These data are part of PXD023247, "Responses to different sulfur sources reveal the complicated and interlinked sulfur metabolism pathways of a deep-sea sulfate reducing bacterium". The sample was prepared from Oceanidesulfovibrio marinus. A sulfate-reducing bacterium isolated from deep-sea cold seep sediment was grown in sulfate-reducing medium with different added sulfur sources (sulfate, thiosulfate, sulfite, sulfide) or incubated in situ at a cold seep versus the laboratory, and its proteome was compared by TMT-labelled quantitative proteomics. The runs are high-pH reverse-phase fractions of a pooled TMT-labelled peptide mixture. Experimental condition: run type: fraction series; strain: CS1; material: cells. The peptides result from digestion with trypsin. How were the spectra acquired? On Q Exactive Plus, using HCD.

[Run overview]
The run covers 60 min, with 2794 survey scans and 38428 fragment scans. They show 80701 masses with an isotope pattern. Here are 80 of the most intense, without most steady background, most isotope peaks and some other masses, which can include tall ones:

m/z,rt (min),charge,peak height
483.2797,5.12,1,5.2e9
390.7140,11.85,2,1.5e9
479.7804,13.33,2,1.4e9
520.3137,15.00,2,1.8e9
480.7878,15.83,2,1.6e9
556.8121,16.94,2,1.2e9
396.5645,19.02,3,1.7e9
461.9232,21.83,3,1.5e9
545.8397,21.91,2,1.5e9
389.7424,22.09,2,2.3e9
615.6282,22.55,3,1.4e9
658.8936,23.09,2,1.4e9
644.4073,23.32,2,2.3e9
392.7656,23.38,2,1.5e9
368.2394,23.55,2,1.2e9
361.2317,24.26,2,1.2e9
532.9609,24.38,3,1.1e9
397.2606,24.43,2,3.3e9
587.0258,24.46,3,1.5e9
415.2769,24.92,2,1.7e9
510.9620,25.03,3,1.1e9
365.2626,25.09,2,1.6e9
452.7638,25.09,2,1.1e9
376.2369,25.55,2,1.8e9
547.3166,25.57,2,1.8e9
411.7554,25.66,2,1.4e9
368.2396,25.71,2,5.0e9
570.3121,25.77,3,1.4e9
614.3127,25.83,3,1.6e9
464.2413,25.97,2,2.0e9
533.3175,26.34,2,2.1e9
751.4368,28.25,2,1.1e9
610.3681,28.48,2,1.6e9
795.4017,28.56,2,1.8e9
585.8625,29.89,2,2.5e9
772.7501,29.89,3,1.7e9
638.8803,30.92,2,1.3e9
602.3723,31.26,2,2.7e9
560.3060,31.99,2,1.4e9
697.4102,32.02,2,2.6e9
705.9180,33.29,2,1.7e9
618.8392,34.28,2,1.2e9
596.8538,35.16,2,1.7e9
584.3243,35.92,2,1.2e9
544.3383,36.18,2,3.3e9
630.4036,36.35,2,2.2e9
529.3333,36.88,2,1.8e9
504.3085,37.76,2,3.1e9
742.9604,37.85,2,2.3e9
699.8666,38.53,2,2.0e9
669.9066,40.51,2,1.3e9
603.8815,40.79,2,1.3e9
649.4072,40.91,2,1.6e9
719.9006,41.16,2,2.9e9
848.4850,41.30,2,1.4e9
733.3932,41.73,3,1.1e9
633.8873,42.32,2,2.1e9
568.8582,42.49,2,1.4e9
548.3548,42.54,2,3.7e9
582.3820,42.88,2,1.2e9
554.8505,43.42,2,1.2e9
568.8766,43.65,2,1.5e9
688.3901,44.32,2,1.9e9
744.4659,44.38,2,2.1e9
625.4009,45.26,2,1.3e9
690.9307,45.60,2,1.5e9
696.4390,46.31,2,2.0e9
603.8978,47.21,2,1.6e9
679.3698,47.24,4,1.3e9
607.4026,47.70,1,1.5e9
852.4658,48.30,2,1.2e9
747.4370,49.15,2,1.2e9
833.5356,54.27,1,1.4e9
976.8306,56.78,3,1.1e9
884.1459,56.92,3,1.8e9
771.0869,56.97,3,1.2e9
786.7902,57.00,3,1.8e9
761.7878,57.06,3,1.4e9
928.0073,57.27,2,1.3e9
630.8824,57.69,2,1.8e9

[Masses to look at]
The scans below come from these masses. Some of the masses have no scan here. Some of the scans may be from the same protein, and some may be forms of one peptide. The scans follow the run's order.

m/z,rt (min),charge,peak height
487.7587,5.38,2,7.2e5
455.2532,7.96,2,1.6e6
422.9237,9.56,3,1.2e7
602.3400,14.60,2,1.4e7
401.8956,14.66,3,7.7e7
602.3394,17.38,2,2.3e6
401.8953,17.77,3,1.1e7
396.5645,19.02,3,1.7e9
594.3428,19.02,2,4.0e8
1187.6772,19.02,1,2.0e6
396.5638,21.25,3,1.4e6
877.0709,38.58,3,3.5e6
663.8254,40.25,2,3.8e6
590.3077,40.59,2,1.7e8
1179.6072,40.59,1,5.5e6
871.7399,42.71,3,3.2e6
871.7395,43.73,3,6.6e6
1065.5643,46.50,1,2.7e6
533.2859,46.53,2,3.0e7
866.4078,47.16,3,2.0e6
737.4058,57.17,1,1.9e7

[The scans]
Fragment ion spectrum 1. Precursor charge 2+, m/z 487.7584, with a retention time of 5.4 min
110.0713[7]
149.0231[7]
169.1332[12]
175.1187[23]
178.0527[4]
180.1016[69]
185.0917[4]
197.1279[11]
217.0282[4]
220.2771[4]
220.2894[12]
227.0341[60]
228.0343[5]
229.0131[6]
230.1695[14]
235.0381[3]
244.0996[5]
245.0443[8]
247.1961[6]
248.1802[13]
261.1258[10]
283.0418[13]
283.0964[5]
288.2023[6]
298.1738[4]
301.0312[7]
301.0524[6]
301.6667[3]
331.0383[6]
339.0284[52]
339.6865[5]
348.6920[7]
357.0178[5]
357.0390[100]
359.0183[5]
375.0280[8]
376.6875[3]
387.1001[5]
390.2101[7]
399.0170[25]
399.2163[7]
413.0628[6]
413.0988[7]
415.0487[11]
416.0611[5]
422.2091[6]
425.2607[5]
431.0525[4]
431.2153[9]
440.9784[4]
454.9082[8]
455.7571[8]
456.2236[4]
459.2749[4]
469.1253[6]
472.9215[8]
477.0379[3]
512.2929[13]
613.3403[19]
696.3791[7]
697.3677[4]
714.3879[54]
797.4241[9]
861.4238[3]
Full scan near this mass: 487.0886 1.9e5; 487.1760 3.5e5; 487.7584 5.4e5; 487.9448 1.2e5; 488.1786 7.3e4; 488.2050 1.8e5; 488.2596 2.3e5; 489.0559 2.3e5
Peaks accounted for: [(175.1187, "y1"), (288.2023, "y2"), (425.2607, "y3"), (512.2929, "y4"), (613.3403, "y5"), (714.3879, "y6"), (861.4238, "y7"), (431.2153, "y7++"), (261.1258, "b2"), (696.3791, "y6-H2O"), (697.3677, "y6-NH3"), (348.6920, "y6-H2O++"), (797.4241, "y7-CH4SO"), (399.2163, "y7-CH4SO++"), (422.2091, "y7-H2O++"), (197.1279, "b2-CH4SO"), (298.1738, "b3-CH4SO"), (455.7571, "parent-CH4SO++"), (110.0713, "imm. H")]
Match: LM(ox)TTSHIR [almost certain, 99%]

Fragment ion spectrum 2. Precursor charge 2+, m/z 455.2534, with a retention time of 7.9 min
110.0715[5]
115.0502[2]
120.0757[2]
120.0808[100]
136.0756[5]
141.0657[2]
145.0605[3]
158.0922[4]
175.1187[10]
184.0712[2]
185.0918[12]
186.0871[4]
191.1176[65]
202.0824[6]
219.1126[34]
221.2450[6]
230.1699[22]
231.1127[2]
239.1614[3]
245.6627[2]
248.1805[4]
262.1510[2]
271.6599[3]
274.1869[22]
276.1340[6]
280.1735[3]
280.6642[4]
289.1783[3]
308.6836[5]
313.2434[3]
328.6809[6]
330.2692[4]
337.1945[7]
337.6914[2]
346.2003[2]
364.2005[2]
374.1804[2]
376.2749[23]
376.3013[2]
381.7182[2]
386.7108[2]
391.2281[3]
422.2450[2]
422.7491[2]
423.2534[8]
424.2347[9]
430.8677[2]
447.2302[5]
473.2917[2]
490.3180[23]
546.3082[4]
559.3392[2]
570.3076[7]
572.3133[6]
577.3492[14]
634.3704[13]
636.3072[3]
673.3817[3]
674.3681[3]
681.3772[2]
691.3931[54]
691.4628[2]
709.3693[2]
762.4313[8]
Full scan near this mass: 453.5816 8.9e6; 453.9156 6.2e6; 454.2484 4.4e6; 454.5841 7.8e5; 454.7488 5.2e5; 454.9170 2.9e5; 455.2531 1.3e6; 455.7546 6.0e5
Peaks accounted for: [(376.2749, "y1"), (490.3180, "y2"), (577.3492, "y3"), (634.3704, "y4"), (691.3931, "y5"), (346.2003, "y5++"), (762.4313, "y6"), (381.7182, "y6++"), (219.1126, "b2"), (276.1340, "b3"), (473.2917, "y2-NH3"), (559.3392, "y3-H2O"), (308.6836, "y4-H2O++"), (673.3817, "y5-H2O"), (674.3681, "y5-NH3"), (337.1945, "y5-H2O++"), (191.1176, "a2"), (115.0502, "int. GG"), (145.0605, "int. GS"), (184.0712, "int. SN-H2O"), (186.0871, "int. AGG"), (202.0824, "int. SN"), (120.0808, "imm. F"), (230.1699, "cleaved tag")]
Match: FAGGSNK(tmt) [almost certain, 99%]

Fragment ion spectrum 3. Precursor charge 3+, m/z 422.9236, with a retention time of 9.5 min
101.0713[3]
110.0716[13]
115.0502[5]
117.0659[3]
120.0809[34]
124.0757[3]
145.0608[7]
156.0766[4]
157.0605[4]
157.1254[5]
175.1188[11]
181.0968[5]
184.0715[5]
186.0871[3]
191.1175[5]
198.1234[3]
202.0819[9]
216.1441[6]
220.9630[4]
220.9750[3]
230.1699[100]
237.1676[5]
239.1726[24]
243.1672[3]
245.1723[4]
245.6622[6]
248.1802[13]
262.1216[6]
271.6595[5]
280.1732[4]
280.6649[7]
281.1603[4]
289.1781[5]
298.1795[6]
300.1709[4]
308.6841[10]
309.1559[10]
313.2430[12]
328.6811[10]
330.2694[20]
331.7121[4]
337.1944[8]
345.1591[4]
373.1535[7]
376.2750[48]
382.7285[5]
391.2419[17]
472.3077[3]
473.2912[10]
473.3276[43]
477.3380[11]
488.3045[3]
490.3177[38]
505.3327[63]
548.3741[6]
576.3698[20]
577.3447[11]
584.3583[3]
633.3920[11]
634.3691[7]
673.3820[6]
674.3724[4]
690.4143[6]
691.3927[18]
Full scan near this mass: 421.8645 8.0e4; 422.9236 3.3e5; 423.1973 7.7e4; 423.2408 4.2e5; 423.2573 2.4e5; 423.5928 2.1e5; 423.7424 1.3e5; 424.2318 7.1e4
Against scan 2, this peptide measures about 357.26 Da heavier. Shared peaks include scan 2's y1, y2, y3, y4 and y5. Moved by the same mass: scan 2's b2 to 576.3698 (b3 here), b3 to 633.3920 (b4 here).
Peaks accounted for: [(376.2750, "y1"), (490.3177, "y2"), (245.6622, "y2++"), (577.3447, "y3"), (289.1781, "y3++"), (634.3691, "y4"), (691.3927, "y5"), (505.3327, "b2"), (576.3698, "b3"), (633.3920, "b4"), (690.4143, "b5"), (472.3077, "y2-H2O"), (473.2912, "y2-NH3"), (280.6649, "y3-NH3++"), (674.3724, "y5-NH3"), (488.3045, "b2-NH3"), (280.1732, "b3-NH3++"), (308.6841, "b4-NH3++"), (673.3820, "b5-NH3"), (337.1944, "b5-NH3++"), (330.2694, "a1"), (477.3380, "a2"), (548.3741, "a3"), (115.0502, "int. GG"), (117.0659, "int. GS-CO"), (145.0608, "int. GS"), (184.0715, "int. SN-H2O"), (186.0871, "int. AGG"), (202.0819, "int. SN"), (120.0809, "imm. F"), (230.1699, "cleaved tag")]
Match: K(tmt)FAGGSNK(tmt) [about even, 60%] / (tmt)-KFAGGSNK(tmt) [less likely, 20%] / something else [less likely, 20%]
Same sequence; the site is what is uncertain.

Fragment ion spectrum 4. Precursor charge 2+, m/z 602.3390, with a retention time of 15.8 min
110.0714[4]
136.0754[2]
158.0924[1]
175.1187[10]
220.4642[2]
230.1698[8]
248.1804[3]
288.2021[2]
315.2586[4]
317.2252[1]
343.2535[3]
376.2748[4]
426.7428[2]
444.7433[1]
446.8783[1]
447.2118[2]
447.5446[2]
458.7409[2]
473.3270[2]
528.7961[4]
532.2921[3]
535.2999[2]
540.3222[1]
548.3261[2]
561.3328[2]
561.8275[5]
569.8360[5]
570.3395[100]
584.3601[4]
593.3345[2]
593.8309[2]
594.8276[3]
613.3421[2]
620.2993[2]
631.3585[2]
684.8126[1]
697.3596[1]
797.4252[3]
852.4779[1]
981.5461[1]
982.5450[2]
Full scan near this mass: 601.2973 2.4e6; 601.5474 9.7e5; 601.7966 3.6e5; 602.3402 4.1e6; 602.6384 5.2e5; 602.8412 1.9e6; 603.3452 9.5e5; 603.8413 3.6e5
Relative to scan 1, this peptide measures about 229.16 Da heavier. Recurring here: scan 1's y1, y2 and y5.
Peaks accounted for: [(175.1187, "y1"), (288.2021, "y2"), (613.3421, "y5"), (343.2535, "b1"), (458.7409, "b6++"), (158.0924, "y1-NH3"), (697.3596, "y6-NH3"), (797.4252, "y7-CH4SO"), (852.4779, "b6-CH4SO"), (315.2586, "a1"), (570.3395, "parent-CH4SO++"), (593.3345, "parent-H2O++"), (593.8309, "parent-NH3++"), (110.0714, "imm. H"), (230.1698, "cleaved tag")]
Match: (tmt)-LM(ox)TTSHIR [almost certain, 99%]

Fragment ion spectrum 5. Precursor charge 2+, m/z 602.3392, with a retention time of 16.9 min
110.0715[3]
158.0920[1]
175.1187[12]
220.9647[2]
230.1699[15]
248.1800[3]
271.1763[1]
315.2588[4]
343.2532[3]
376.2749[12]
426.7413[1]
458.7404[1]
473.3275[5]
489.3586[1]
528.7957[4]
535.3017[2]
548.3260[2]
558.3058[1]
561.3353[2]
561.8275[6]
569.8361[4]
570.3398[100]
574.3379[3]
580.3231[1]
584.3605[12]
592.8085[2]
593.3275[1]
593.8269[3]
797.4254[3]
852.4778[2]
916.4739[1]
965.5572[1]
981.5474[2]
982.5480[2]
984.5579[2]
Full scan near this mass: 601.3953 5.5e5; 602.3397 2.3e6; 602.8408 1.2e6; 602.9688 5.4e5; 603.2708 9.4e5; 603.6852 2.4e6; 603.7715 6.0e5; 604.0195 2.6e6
Same precursor as scan 4. Recurring here: that scan's b1, b6++ and y1.
Peaks accounted for: [(175.1187, "y1"), (343.2532, "b1"), (916.4739, "b6"), (458.7404, "b6++"), (158.0920, "y1-NH3"), (271.1763, "y2-NH3"), (797.4254, "y7-CH4SO"), (852.4778, "b6-CH4SO"), (965.5572, "b7-CH4SO"), (315.2588, "a1"), (570.3398, "parent-CH4SO++"), (593.3275, "parent-H2O++"), (593.8269, "parent-NH3++"), (110.0715, "imm. H"), (230.1699, "cleaved tag")]
Match: (tmt)-LM(ox)TTSHIR [highly likely, 90%]

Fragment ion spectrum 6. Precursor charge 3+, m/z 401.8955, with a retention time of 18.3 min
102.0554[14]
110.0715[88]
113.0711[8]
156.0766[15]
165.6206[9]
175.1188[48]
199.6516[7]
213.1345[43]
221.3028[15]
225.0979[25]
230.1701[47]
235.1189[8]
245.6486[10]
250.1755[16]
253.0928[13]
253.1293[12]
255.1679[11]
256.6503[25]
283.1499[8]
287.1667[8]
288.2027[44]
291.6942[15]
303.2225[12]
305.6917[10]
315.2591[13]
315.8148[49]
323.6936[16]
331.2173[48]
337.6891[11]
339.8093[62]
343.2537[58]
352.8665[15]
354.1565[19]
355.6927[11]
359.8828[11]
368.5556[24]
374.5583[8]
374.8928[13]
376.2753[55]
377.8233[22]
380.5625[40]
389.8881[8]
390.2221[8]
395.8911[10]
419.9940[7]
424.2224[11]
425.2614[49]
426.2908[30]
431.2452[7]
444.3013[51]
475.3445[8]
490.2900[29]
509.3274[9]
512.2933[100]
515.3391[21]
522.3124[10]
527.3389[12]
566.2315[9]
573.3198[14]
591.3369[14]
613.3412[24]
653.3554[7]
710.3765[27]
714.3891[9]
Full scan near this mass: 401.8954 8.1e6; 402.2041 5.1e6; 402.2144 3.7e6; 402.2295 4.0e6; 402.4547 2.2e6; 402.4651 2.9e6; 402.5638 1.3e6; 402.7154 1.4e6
Same neutral mass as scan 4, at another charge, but 2 min later. The peaks in common include that scan's b1, y1, y2 and y5.
Peaks accounted for: [(175.1188, "y1"), (288.2027, "y2"), (425.2614, "y3"), (213.1345, "y3++"), (512.2933, "y4"), (256.6503, "y4++"), (613.3412, "y5"), (714.3891, "y6"), (343.2537, "b1"), (490.2900, "b2"), (591.3369, "b3"), (426.2908, "b2-CH4SO"), (527.3389, "b3-CH4SO"), (315.2591, "a1"), (380.5625, "parent-CH4SO+++"), (395.8911, "parent-H2O+++"), (110.0715, "imm. H"), (230.1701, "cleaved tag")]
Match: (tmt)-LM(ox)TTSHIR [almost certain, 99%]

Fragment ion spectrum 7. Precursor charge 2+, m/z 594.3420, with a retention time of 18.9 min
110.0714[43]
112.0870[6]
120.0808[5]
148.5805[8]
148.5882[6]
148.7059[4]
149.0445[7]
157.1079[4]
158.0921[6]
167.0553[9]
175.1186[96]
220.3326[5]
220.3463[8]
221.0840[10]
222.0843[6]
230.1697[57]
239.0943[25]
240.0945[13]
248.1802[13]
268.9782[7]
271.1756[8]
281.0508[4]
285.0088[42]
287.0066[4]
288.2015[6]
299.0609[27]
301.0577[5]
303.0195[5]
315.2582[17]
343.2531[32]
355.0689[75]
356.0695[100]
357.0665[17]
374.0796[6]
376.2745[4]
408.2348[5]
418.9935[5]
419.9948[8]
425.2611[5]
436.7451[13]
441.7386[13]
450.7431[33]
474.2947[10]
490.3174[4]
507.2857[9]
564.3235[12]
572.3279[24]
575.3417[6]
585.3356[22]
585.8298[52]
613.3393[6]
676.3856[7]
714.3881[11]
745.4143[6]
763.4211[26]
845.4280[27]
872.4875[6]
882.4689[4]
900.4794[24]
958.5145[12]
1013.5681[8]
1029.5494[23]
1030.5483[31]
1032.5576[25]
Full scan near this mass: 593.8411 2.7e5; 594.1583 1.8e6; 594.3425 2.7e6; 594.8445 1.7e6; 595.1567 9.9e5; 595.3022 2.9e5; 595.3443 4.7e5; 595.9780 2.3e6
Relative to scan 4, the neutral mass is about 15.99 Da lighter. The peaks in common include that scan's b1, y1, y2 and y5. Shifted by that mass, divided by the ion's charge: that scan's b6++ to 450.7431.
Peaks accounted for: [(175.1186, "y1"), (288.2015, "y2"), (425.2611, "y3"), (613.3393, "y5"), (714.3881, "y6"), (845.4280, "y7"), (343.2531, "b1"), (474.2947, "b2"), (575.3417, "b3"), (676.3856, "b4"), (763.4211, "b5"), (900.4794, "b6"), (450.7431, "b6++"), (1013.5681, "b7"), (507.2857, "b7++"), (157.1079, "y1-H2O"), (158.0921, "y1-NH3"), (271.1756, "y2-NH3"), (408.2348, "y3-NH3"), (745.4143, "b5-H2O"), (882.4689, "b6-H2O"), (441.7386, "b6-H2O++"), (315.2582, "a1"), (872.4875, "a6"), (585.3356, "parent-H2O++"), (585.8298, "parent-NH3++"), (110.0714, "imm. H"), (112.0870, "imm. R-NH3"), (230.1697, "cleaved tag")]
Match: (tmt)-LMTTSHIR [almost certain, 99%]

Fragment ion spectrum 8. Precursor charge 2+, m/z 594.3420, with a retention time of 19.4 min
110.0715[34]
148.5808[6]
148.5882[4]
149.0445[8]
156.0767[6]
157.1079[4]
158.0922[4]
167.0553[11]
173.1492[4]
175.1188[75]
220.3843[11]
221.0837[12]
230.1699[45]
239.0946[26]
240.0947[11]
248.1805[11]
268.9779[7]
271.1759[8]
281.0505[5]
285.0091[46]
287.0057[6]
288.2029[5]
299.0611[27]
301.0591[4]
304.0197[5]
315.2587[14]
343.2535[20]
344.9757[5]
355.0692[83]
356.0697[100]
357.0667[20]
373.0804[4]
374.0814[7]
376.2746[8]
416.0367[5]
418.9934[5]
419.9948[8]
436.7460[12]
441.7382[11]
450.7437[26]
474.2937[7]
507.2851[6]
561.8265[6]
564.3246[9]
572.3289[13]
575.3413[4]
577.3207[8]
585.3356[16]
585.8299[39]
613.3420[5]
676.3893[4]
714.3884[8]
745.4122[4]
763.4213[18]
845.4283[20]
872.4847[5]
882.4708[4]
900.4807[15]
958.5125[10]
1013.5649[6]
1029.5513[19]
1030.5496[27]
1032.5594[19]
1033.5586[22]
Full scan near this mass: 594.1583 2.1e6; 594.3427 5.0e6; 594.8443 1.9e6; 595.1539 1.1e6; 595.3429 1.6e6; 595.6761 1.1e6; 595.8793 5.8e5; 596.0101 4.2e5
Same precursor as scan 7. Shared peaks include that scan's b6++, b7, b7++, y1, y2, y5, y6 and y7.
Peaks accounted for: [(175.1188, "y1"), (288.2029, "y2"), (613.3420, "y5"), (714.3884, "y6"), (845.4283, "y7"), (343.2535, "b1"), (474.2937, "b2"), (575.3413, "b3"), (676.3893, "b4"), (763.4213, "b5"), (900.4807, "b6"), (450.7437, "b6++"), (1013.5649, "b7"), (507.2851, "b7++"), (157.1079, "y1-H2O"), (158.0922, "y1-NH3"), (271.1759, "y2-NH3"), (745.4122, "b5-H2O"), (882.4708, "b6-H2O"), (441.7382, "b6-H2O++"), (315.2587, "a1"), (872.4847, "a6"), (585.3356, "parent-H2O++"), (585.8299, "parent-NH3++"), (110.0715, "imm. H"), (230.1699, "cleaved tag")]
Match: (tmt)-LMTTSHIR [almost certain, 99%]

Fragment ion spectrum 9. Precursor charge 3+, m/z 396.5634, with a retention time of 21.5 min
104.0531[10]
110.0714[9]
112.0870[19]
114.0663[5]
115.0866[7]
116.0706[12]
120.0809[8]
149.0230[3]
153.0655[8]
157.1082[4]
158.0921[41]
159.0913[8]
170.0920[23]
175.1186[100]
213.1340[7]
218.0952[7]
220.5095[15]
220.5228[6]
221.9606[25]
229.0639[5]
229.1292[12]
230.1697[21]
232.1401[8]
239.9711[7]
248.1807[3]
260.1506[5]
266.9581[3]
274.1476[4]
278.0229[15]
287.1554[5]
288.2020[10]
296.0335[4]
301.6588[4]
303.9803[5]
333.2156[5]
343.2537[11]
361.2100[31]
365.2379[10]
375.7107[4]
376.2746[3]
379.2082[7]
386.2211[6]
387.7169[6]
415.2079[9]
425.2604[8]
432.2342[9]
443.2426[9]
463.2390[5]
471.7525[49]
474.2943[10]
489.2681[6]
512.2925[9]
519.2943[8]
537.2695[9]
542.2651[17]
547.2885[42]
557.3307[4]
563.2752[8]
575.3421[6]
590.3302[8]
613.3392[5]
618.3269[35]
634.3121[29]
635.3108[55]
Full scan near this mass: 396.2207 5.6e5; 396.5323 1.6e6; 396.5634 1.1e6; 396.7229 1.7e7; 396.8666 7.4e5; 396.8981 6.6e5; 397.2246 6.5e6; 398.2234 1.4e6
Same neutral mass as scan 7, in a different charge state, but 3 min later. Recurring here: that scan's b1, b2, b3, y1, y2, y3 and y5.
Peaks accounted for: [(175.1186, "y1"), (288.2020, "y2"), (425.2604, "y3"), (213.1340, "y3++"), (512.2925, "y4"), (613.3392, "y5"), (343.2537, "b1"), (474.2943, "b2"), (575.3421, "b3"), (157.1082, "y1-H2O"), (158.0921, "y1-NH3"), (557.3307, "b3-H2O"), (104.0531, "imm. M"), (110.0714, "imm. H"), (112.0870, "imm. R-NH3"), (230.1697, "cleaved tag")]
Match: (tmt)-LMTTSHIR [almost certain, 99%]

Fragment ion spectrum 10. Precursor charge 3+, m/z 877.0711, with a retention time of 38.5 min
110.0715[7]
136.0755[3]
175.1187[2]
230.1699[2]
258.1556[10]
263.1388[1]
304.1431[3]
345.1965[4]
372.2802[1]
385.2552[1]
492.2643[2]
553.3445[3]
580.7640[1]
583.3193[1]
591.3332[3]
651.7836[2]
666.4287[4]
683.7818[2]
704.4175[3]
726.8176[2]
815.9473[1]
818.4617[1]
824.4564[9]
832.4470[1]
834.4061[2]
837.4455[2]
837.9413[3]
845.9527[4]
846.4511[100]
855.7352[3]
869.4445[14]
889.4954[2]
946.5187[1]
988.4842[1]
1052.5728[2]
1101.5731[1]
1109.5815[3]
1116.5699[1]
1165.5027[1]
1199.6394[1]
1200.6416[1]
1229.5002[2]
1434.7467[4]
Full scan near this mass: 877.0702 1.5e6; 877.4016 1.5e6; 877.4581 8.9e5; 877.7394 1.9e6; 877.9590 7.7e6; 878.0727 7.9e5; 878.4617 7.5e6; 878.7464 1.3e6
Peaks accounted for: [(175.1187, "y1"), (385.2552, "y3"), (553.3445, "y5"), (666.4287, "y6"), (1116.5699, "y10"), (1229.5002, "b8"), (683.7818, "b9++"), (1052.5728, "y10-CH4SO"), (1199.6394, "y11-CH4SO"), (1165.5027, "b8-CH4SO"), (372.2802, "a2"), (855.7352, "parent-CH4SO+++"), (110.0715, "imm. H"), (136.0755, "imm. Y"), (230.1699, "cleaved tag"), (1200.6416, "y11-CH4SO 13C")]
Match: (tmt)-AVM(ox)DDC(cam)YEHFTSM(ox)DLPAPLR [highly likely, 90%]

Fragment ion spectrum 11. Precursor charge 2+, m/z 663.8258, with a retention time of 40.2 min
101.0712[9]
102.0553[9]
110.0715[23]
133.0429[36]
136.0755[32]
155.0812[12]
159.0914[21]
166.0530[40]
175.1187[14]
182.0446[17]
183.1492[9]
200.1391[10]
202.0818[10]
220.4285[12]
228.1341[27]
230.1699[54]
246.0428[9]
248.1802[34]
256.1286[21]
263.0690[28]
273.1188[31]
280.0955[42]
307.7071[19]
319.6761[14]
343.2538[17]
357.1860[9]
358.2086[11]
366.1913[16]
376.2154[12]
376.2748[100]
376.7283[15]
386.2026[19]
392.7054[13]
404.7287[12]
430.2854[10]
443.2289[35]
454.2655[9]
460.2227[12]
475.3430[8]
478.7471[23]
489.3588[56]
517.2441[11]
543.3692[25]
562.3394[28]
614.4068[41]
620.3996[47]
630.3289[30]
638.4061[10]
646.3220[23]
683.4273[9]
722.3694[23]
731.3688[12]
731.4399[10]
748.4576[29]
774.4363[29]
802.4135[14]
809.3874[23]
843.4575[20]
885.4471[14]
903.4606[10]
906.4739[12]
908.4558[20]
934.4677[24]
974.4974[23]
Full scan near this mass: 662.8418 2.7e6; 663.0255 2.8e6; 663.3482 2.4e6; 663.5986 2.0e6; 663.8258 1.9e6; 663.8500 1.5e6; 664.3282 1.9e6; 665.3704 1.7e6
Peaks accounted for: [(166.0530, "y1"), (280.0955, "y2"), (343.2538, "b1"), (430.2854, "b2"), (543.3692, "b3"), (614.4068, "b4"), (774.4363, "b5"), (934.4677, "b6"), (102.0553, "y1-CH4SO"), (263.0690, "y2-NH3"), (906.4739, "a6"), (133.0429, "imm. C(cam)"), (230.1699, "cleaved tag")]
Match: (tmt)-ISLAC(cam)C(cam)LNM(ox) [almost certain, 99%]

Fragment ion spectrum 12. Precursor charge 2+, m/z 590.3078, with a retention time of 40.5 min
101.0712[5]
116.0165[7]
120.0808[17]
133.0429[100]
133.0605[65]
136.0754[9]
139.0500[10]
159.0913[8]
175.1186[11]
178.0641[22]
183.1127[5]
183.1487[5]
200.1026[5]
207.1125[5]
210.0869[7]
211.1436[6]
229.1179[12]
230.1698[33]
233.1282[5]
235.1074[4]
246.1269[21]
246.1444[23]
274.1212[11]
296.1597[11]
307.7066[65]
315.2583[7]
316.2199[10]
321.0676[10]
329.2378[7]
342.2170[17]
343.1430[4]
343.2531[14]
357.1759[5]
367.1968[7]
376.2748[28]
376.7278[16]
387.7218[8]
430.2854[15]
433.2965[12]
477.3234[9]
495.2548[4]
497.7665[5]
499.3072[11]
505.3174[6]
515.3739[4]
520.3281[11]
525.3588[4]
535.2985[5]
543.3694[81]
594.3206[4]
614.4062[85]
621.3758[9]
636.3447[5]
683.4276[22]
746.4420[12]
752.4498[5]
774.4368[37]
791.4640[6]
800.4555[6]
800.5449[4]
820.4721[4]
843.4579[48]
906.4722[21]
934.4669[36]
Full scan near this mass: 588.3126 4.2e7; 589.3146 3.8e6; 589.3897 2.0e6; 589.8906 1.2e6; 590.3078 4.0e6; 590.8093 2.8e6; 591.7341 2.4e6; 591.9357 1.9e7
Relative to scan 11, this peptide measures about 147.04 Da lighter. The peaks in common include scan 11's b1, b2, b3, b4, b5 and b6. Shifted by that mass: that scan's y2 to 133.0605 (y1 here).
Peaks accounted for: [(133.0605, "y1"), (246.1444, "y2"), (343.2531, "b1"), (430.2854, "b2"), (543.3694, "b3"), (614.4062, "b4"), (774.4368, "b5"), (934.4669, "b6"), (229.1179, "y2-NH3"), (525.3588, "b3-H2O"), (315.2583, "a1"), (515.3739, "a3"), (746.4420, "a5"), (906.4722, "a6"), (133.0429, "imm. C(cam)"), (230.1698, "cleaved tag")]
Match: (tmt)-ISLAC(cam)C(cam)LN [almost certain, 99%]

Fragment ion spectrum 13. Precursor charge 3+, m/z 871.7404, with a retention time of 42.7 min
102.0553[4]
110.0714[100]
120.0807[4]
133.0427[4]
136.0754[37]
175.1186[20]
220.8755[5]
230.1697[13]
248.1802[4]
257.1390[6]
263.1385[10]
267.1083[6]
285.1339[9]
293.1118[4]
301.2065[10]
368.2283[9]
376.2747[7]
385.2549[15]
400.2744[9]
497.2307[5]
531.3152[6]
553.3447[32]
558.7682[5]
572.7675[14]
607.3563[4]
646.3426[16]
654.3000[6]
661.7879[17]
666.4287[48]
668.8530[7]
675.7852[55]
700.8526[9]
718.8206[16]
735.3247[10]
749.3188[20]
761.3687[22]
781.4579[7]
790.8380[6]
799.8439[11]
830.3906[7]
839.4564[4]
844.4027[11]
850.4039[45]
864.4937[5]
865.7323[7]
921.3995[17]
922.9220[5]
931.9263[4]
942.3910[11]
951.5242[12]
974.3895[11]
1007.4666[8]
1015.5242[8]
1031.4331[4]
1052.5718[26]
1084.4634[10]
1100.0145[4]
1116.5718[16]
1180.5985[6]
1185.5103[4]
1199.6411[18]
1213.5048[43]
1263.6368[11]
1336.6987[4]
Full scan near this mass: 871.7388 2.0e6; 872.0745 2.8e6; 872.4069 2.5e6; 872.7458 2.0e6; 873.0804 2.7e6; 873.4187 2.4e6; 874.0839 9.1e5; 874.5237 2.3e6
Relative to scan 10, the neutral mass is about 15.99 Da lighter. Recurring here: scan 10's y1, y3, y5, y6 and y10. Shifted by that mass, divided by the ion's charge: that scan's b8 to 1213.5048, b9++ to 675.7852.
Peaks accounted for: [(175.1186, "y1"), (385.2549, "y3"), (553.3447, "y5"), (666.4287, "y6"), (781.4579, "y7"), (1015.5242, "y9"), (1116.5718, "y10"), (1263.6368, "y11"), (700.8526, "y12++"), (301.2065, "b1"), (400.2744, "b2"), (531.3152, "b3"), (646.3426, "b4"), (761.3687, "b5"), (921.3995, "b6"), (1084.4634, "b7"), (1213.5048, "b8"), (675.7852, "b9++"), (749.3188, "b10++"), (799.8439, "b11++"), (974.3895, "b14++"), (368.2283, "y3-NH3"), (864.4937, "y8-CH4SO"), (951.5242, "y9-CH4SO"), (1052.5718, "y10-CH4SO"), (1199.6411, "y11-CH4SO"), (1336.6987, "y12-CH4SO"), (668.8530, "y12-CH4SO++"), (790.8380, "b11-H2O++"), (1185.5103, "a8"), (850.4039, "parent-CH4SO+++"), (865.7323, "parent-H2O+++"), (257.1390, "int. HF-CO"), (267.1083, "int. EH"), (285.1339, "int. HF"), (293.1118, "int. YE"), (102.0553, "imm. E"), (110.0714, "imm. H"), (120.0807, "imm. F"), (133.0427, "imm. C(cam)"), (136.0754, "imm. Y"), (230.1697, "cleaved tag")]
Match: (tmt)-AVMDDC(cam)YEHFTSM(ox)DLPAPLR [almost certain, 99%]

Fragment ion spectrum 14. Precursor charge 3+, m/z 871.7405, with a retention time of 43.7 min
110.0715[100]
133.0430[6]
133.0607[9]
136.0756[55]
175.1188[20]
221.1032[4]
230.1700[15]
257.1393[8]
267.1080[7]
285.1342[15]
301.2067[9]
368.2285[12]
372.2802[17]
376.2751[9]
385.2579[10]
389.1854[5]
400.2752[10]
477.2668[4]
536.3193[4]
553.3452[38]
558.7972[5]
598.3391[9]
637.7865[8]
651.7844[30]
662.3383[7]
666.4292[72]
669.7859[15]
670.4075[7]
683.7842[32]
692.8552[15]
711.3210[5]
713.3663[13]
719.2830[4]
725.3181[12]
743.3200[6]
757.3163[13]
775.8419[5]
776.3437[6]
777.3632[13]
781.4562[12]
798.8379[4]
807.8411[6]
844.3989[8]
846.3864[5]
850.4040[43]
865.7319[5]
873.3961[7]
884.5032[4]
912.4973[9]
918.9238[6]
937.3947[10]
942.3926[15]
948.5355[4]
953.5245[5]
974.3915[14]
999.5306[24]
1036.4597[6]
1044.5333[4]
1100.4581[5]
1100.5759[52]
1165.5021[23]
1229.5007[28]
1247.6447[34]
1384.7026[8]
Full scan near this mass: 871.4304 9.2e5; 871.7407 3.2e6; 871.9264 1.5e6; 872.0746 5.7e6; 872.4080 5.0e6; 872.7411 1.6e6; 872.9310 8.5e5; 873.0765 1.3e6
The same precursor as scan 13. A modification may sit on another residue here, which would move the fragments between the two sites. Recurring here: scan 13's b1, b2, b14++, y1, y3, y5, y6 and y7.
Peaks accounted for: [(175.1188, "y1"), (385.2579, "y3"), (553.3452, "y5"), (666.4292, "y6"), (781.4562, "y7"), (912.4973, "y8"), (999.5306, "y9"), (1100.5759, "y10"), (1247.6447, "y11"), (1384.7026, "y12"), (692.8552, "y12++"), (918.9238, "y15++"), (301.2067, "b1"), (400.2752, "b2"), (662.3383, "b4"), (777.3632, "b5"), (937.3947, "b6"), (1100.4581, "b7"), (1229.5007, "b8"), (683.7842, "b9++"), (757.3163, "b10++"), (807.8411, "b11++"), (974.3915, "b14++"), (368.2285, "y3-NH3"), (536.3193, "y5-NH3"), (598.3391, "b4-CH4SO"), (713.3663, "b5-CH4SO"), (873.3961, "b6-CH4SO"), (1036.4597, "b7-CH4SO"), (1165.5021, "b8-CH4SO"), (798.8379, "b11-H2O++"), (372.2802, "a2"), (850.4040, "parent-CH4SO+++"), (865.7319, "parent-H2O+++"), (257.1393, "int. HF-CO"), (267.1080, "int. EH"), (285.1342, "int. HF"), (110.0715, "imm. H"), (133.0430, "imm. C(cam)"), (136.0756, "imm. Y"), (230.1700, "cleaved tag")]
Match: (tmt)-AVM(ox)DDC(cam)YEHFTSMDLPAPLR [almost certain, 99%]

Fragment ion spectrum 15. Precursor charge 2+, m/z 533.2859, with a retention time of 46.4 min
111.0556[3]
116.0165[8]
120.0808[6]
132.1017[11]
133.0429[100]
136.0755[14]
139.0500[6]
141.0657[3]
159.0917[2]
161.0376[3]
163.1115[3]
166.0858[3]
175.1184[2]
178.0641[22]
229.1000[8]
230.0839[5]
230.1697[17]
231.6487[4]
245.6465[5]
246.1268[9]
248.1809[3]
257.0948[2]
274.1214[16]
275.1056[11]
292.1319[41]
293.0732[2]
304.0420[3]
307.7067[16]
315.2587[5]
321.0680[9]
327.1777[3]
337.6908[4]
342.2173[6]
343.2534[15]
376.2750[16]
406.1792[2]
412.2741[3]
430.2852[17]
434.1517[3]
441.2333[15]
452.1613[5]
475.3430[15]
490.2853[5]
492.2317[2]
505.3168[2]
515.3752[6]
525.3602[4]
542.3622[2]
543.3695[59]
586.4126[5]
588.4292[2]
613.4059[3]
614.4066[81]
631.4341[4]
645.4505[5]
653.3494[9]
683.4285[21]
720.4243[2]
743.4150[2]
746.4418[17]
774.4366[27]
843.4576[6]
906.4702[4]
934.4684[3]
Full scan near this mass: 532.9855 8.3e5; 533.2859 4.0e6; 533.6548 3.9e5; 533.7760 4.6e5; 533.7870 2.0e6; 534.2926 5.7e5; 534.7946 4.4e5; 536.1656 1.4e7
Compared with scan 12, this peptide measures about 114.04 Da lighter. Recurring here: scan 12's b1, b2, b3, b4, b5 and b6. Shifted by that mass: scan 12's y2 to 132.1017 (y1 here).
Peaks accounted for: [(132.1017, "y1"), (292.1319, "y2"), (452.1613, "y3"), (343.2534, "b1"), (430.2852, "b2"), (543.3695, "b3"), (614.4066, "b4"), (774.4366, "b5"), (934.4684, "b6"), (274.1214, "y2-H2O"), (434.1517, "y3-H2O"), (412.2741, "b2-H2O"), (525.3602, "b3-H2O"), (315.2587, "a1"), (515.3752, "a3"), (586.4126, "a4"), (746.4418, "a5"), (906.4702, "a6"), (133.0429, "imm. C(cam)"), (230.1697, "cleaved tag")]
Match: (tmt)-ISLAC(cam)C(cam)L [almost certain, 99%]

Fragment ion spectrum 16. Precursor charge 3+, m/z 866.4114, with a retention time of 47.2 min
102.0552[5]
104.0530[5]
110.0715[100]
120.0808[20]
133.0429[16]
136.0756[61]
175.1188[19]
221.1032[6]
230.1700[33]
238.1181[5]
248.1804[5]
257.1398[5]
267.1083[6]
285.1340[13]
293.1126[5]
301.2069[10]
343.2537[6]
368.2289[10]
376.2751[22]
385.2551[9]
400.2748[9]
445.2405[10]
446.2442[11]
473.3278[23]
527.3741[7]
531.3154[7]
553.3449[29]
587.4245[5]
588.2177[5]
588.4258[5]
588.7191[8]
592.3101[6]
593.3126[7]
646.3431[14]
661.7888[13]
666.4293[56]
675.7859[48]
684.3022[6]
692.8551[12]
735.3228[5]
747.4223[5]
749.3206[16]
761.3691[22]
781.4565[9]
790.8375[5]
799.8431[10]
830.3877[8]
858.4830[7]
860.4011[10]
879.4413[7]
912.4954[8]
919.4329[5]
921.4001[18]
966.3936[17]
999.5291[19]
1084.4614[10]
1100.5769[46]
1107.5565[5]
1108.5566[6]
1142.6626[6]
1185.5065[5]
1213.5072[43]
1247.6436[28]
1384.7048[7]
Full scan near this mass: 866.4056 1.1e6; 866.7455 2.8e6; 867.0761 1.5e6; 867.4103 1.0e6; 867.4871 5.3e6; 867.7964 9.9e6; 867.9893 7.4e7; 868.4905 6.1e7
Against scan 13, the neutral mass is about 15.99 Da lighter. The peaks in common include that scan's b9++, b10++, b11++, y1, y3, y5, y6 and y7. Shifted by that mass, divided by the ion's charge: that scan's b14++ to 966.3936, y9 to 999.5291, y10 to 1100.5769, y11 to 1247.6436, y12++ to 692.8551.
Peaks accounted for: [(175.1188, "y1"), (385.2551, "y3"), (553.3449, "y5"), (666.4293, "y6"), (781.4565, "y7"), (912.4954, "y8"), (999.5291, "y9"), (1100.5769, "y10"), (1247.6436, "y11"), (1384.7048, "y12"), (692.8551, "y12++"), (301.2069, "b1"), (400.2748, "b2"), (531.3154, "b3"), (646.3431, "b4"), (761.3691, "b5"), (921.4001, "b6"), (1084.4614, "b7"), (1213.5072, "b8"), (675.7859, "b9++"), (749.3206, "b10++"), (799.8431, "b11++"), (966.3936, "b14++"), (368.2289, "y3-NH3"), (830.3877, "y14-NH3++"), (790.8375, "b11-H2O++"), (1185.5065, "a8"), (860.4011, "parent-H2O+++"), (257.1398, "int. HF-CO"), (267.1083, "int. EH"), (285.1340, "int. HF"), (293.1126, "int. YE"), (102.0552, "imm. E"), (104.0530, "imm. M"), (110.0715, "imm. H"), (120.0808, "imm. F"), (133.0429, "imm. C(cam)"), (136.0756, "imm. Y"), (230.1700, "cleaved tag")]
Match: (tmt)-AVMDDC(cam)YEHFTSMDLPAPLR [almost certain, 99%]

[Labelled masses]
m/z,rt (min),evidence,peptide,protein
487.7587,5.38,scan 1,LM(ox)TTSHIR,dsrB
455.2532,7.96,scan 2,FAGGSNK(tmt),dsrB
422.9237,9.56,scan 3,K(tmt)FAGGSNK(tmt) (uncertain),"dsrB, if the peptide is right"
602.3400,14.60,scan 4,(tmt)-LM(ox)TTSHIR,dsrB
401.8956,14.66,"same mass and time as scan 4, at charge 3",(tmt)-LM(ox)TTSHIR,dsrB
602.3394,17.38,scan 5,(tmt)-LM(ox)TTSHIR,dsrB
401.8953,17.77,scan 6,(tmt)-LM(ox)TTSHIR,dsrB
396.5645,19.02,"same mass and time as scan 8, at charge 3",(tmt)-LMTTSHIR,dsrB
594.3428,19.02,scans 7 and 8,(tmt)-LMTTSHIR,dsrB
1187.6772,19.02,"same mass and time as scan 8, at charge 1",(tmt)-LMTTSHIR,dsrB
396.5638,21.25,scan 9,(tmt)-LMTTSHIR,dsrB
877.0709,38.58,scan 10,(tmt)-AVM(ox)DDC(cam)YEHFTSM(ox)DLPAPLR,dsrB
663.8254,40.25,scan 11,(tmt)-ISLAC(cam)C(cam)LNM(ox),dsrB
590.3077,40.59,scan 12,(tmt)-ISLAC(cam)C(cam)LN,dsrB
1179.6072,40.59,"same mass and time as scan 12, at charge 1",(tmt)-ISLAC(cam)C(cam)LN,dsrB
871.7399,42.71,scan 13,(tmt)-AVMDDC(cam)YEHFTSM(ox)DLPAPLR,dsrB
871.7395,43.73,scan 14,(tmt)-AVM(ox)DDC(cam)YEHFTSMDLPAPLR,dsrB
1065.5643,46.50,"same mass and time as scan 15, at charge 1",(tmt)-ISLAC(cam)C(cam)L,dsrB
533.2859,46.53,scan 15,(tmt)-ISLAC(cam)C(cam)L,dsrB
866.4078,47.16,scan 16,(tmt)-AVMDDC(cam)YEHFTSMDLPAPLR,dsrB
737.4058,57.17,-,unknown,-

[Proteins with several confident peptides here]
- Scans 1, 2, 4, 5, 6, 7, 8, 9, 10, 11, 12, 13, 14, 15 and 16: 6 peptides of Dissimilatory-type sulfite reductase subunit beta (dsrB, A0A6P1ZKV4). These scans cover residues 72-79, 123-129 and 164-192 of its 386 residues. Scan 3 may belong here too.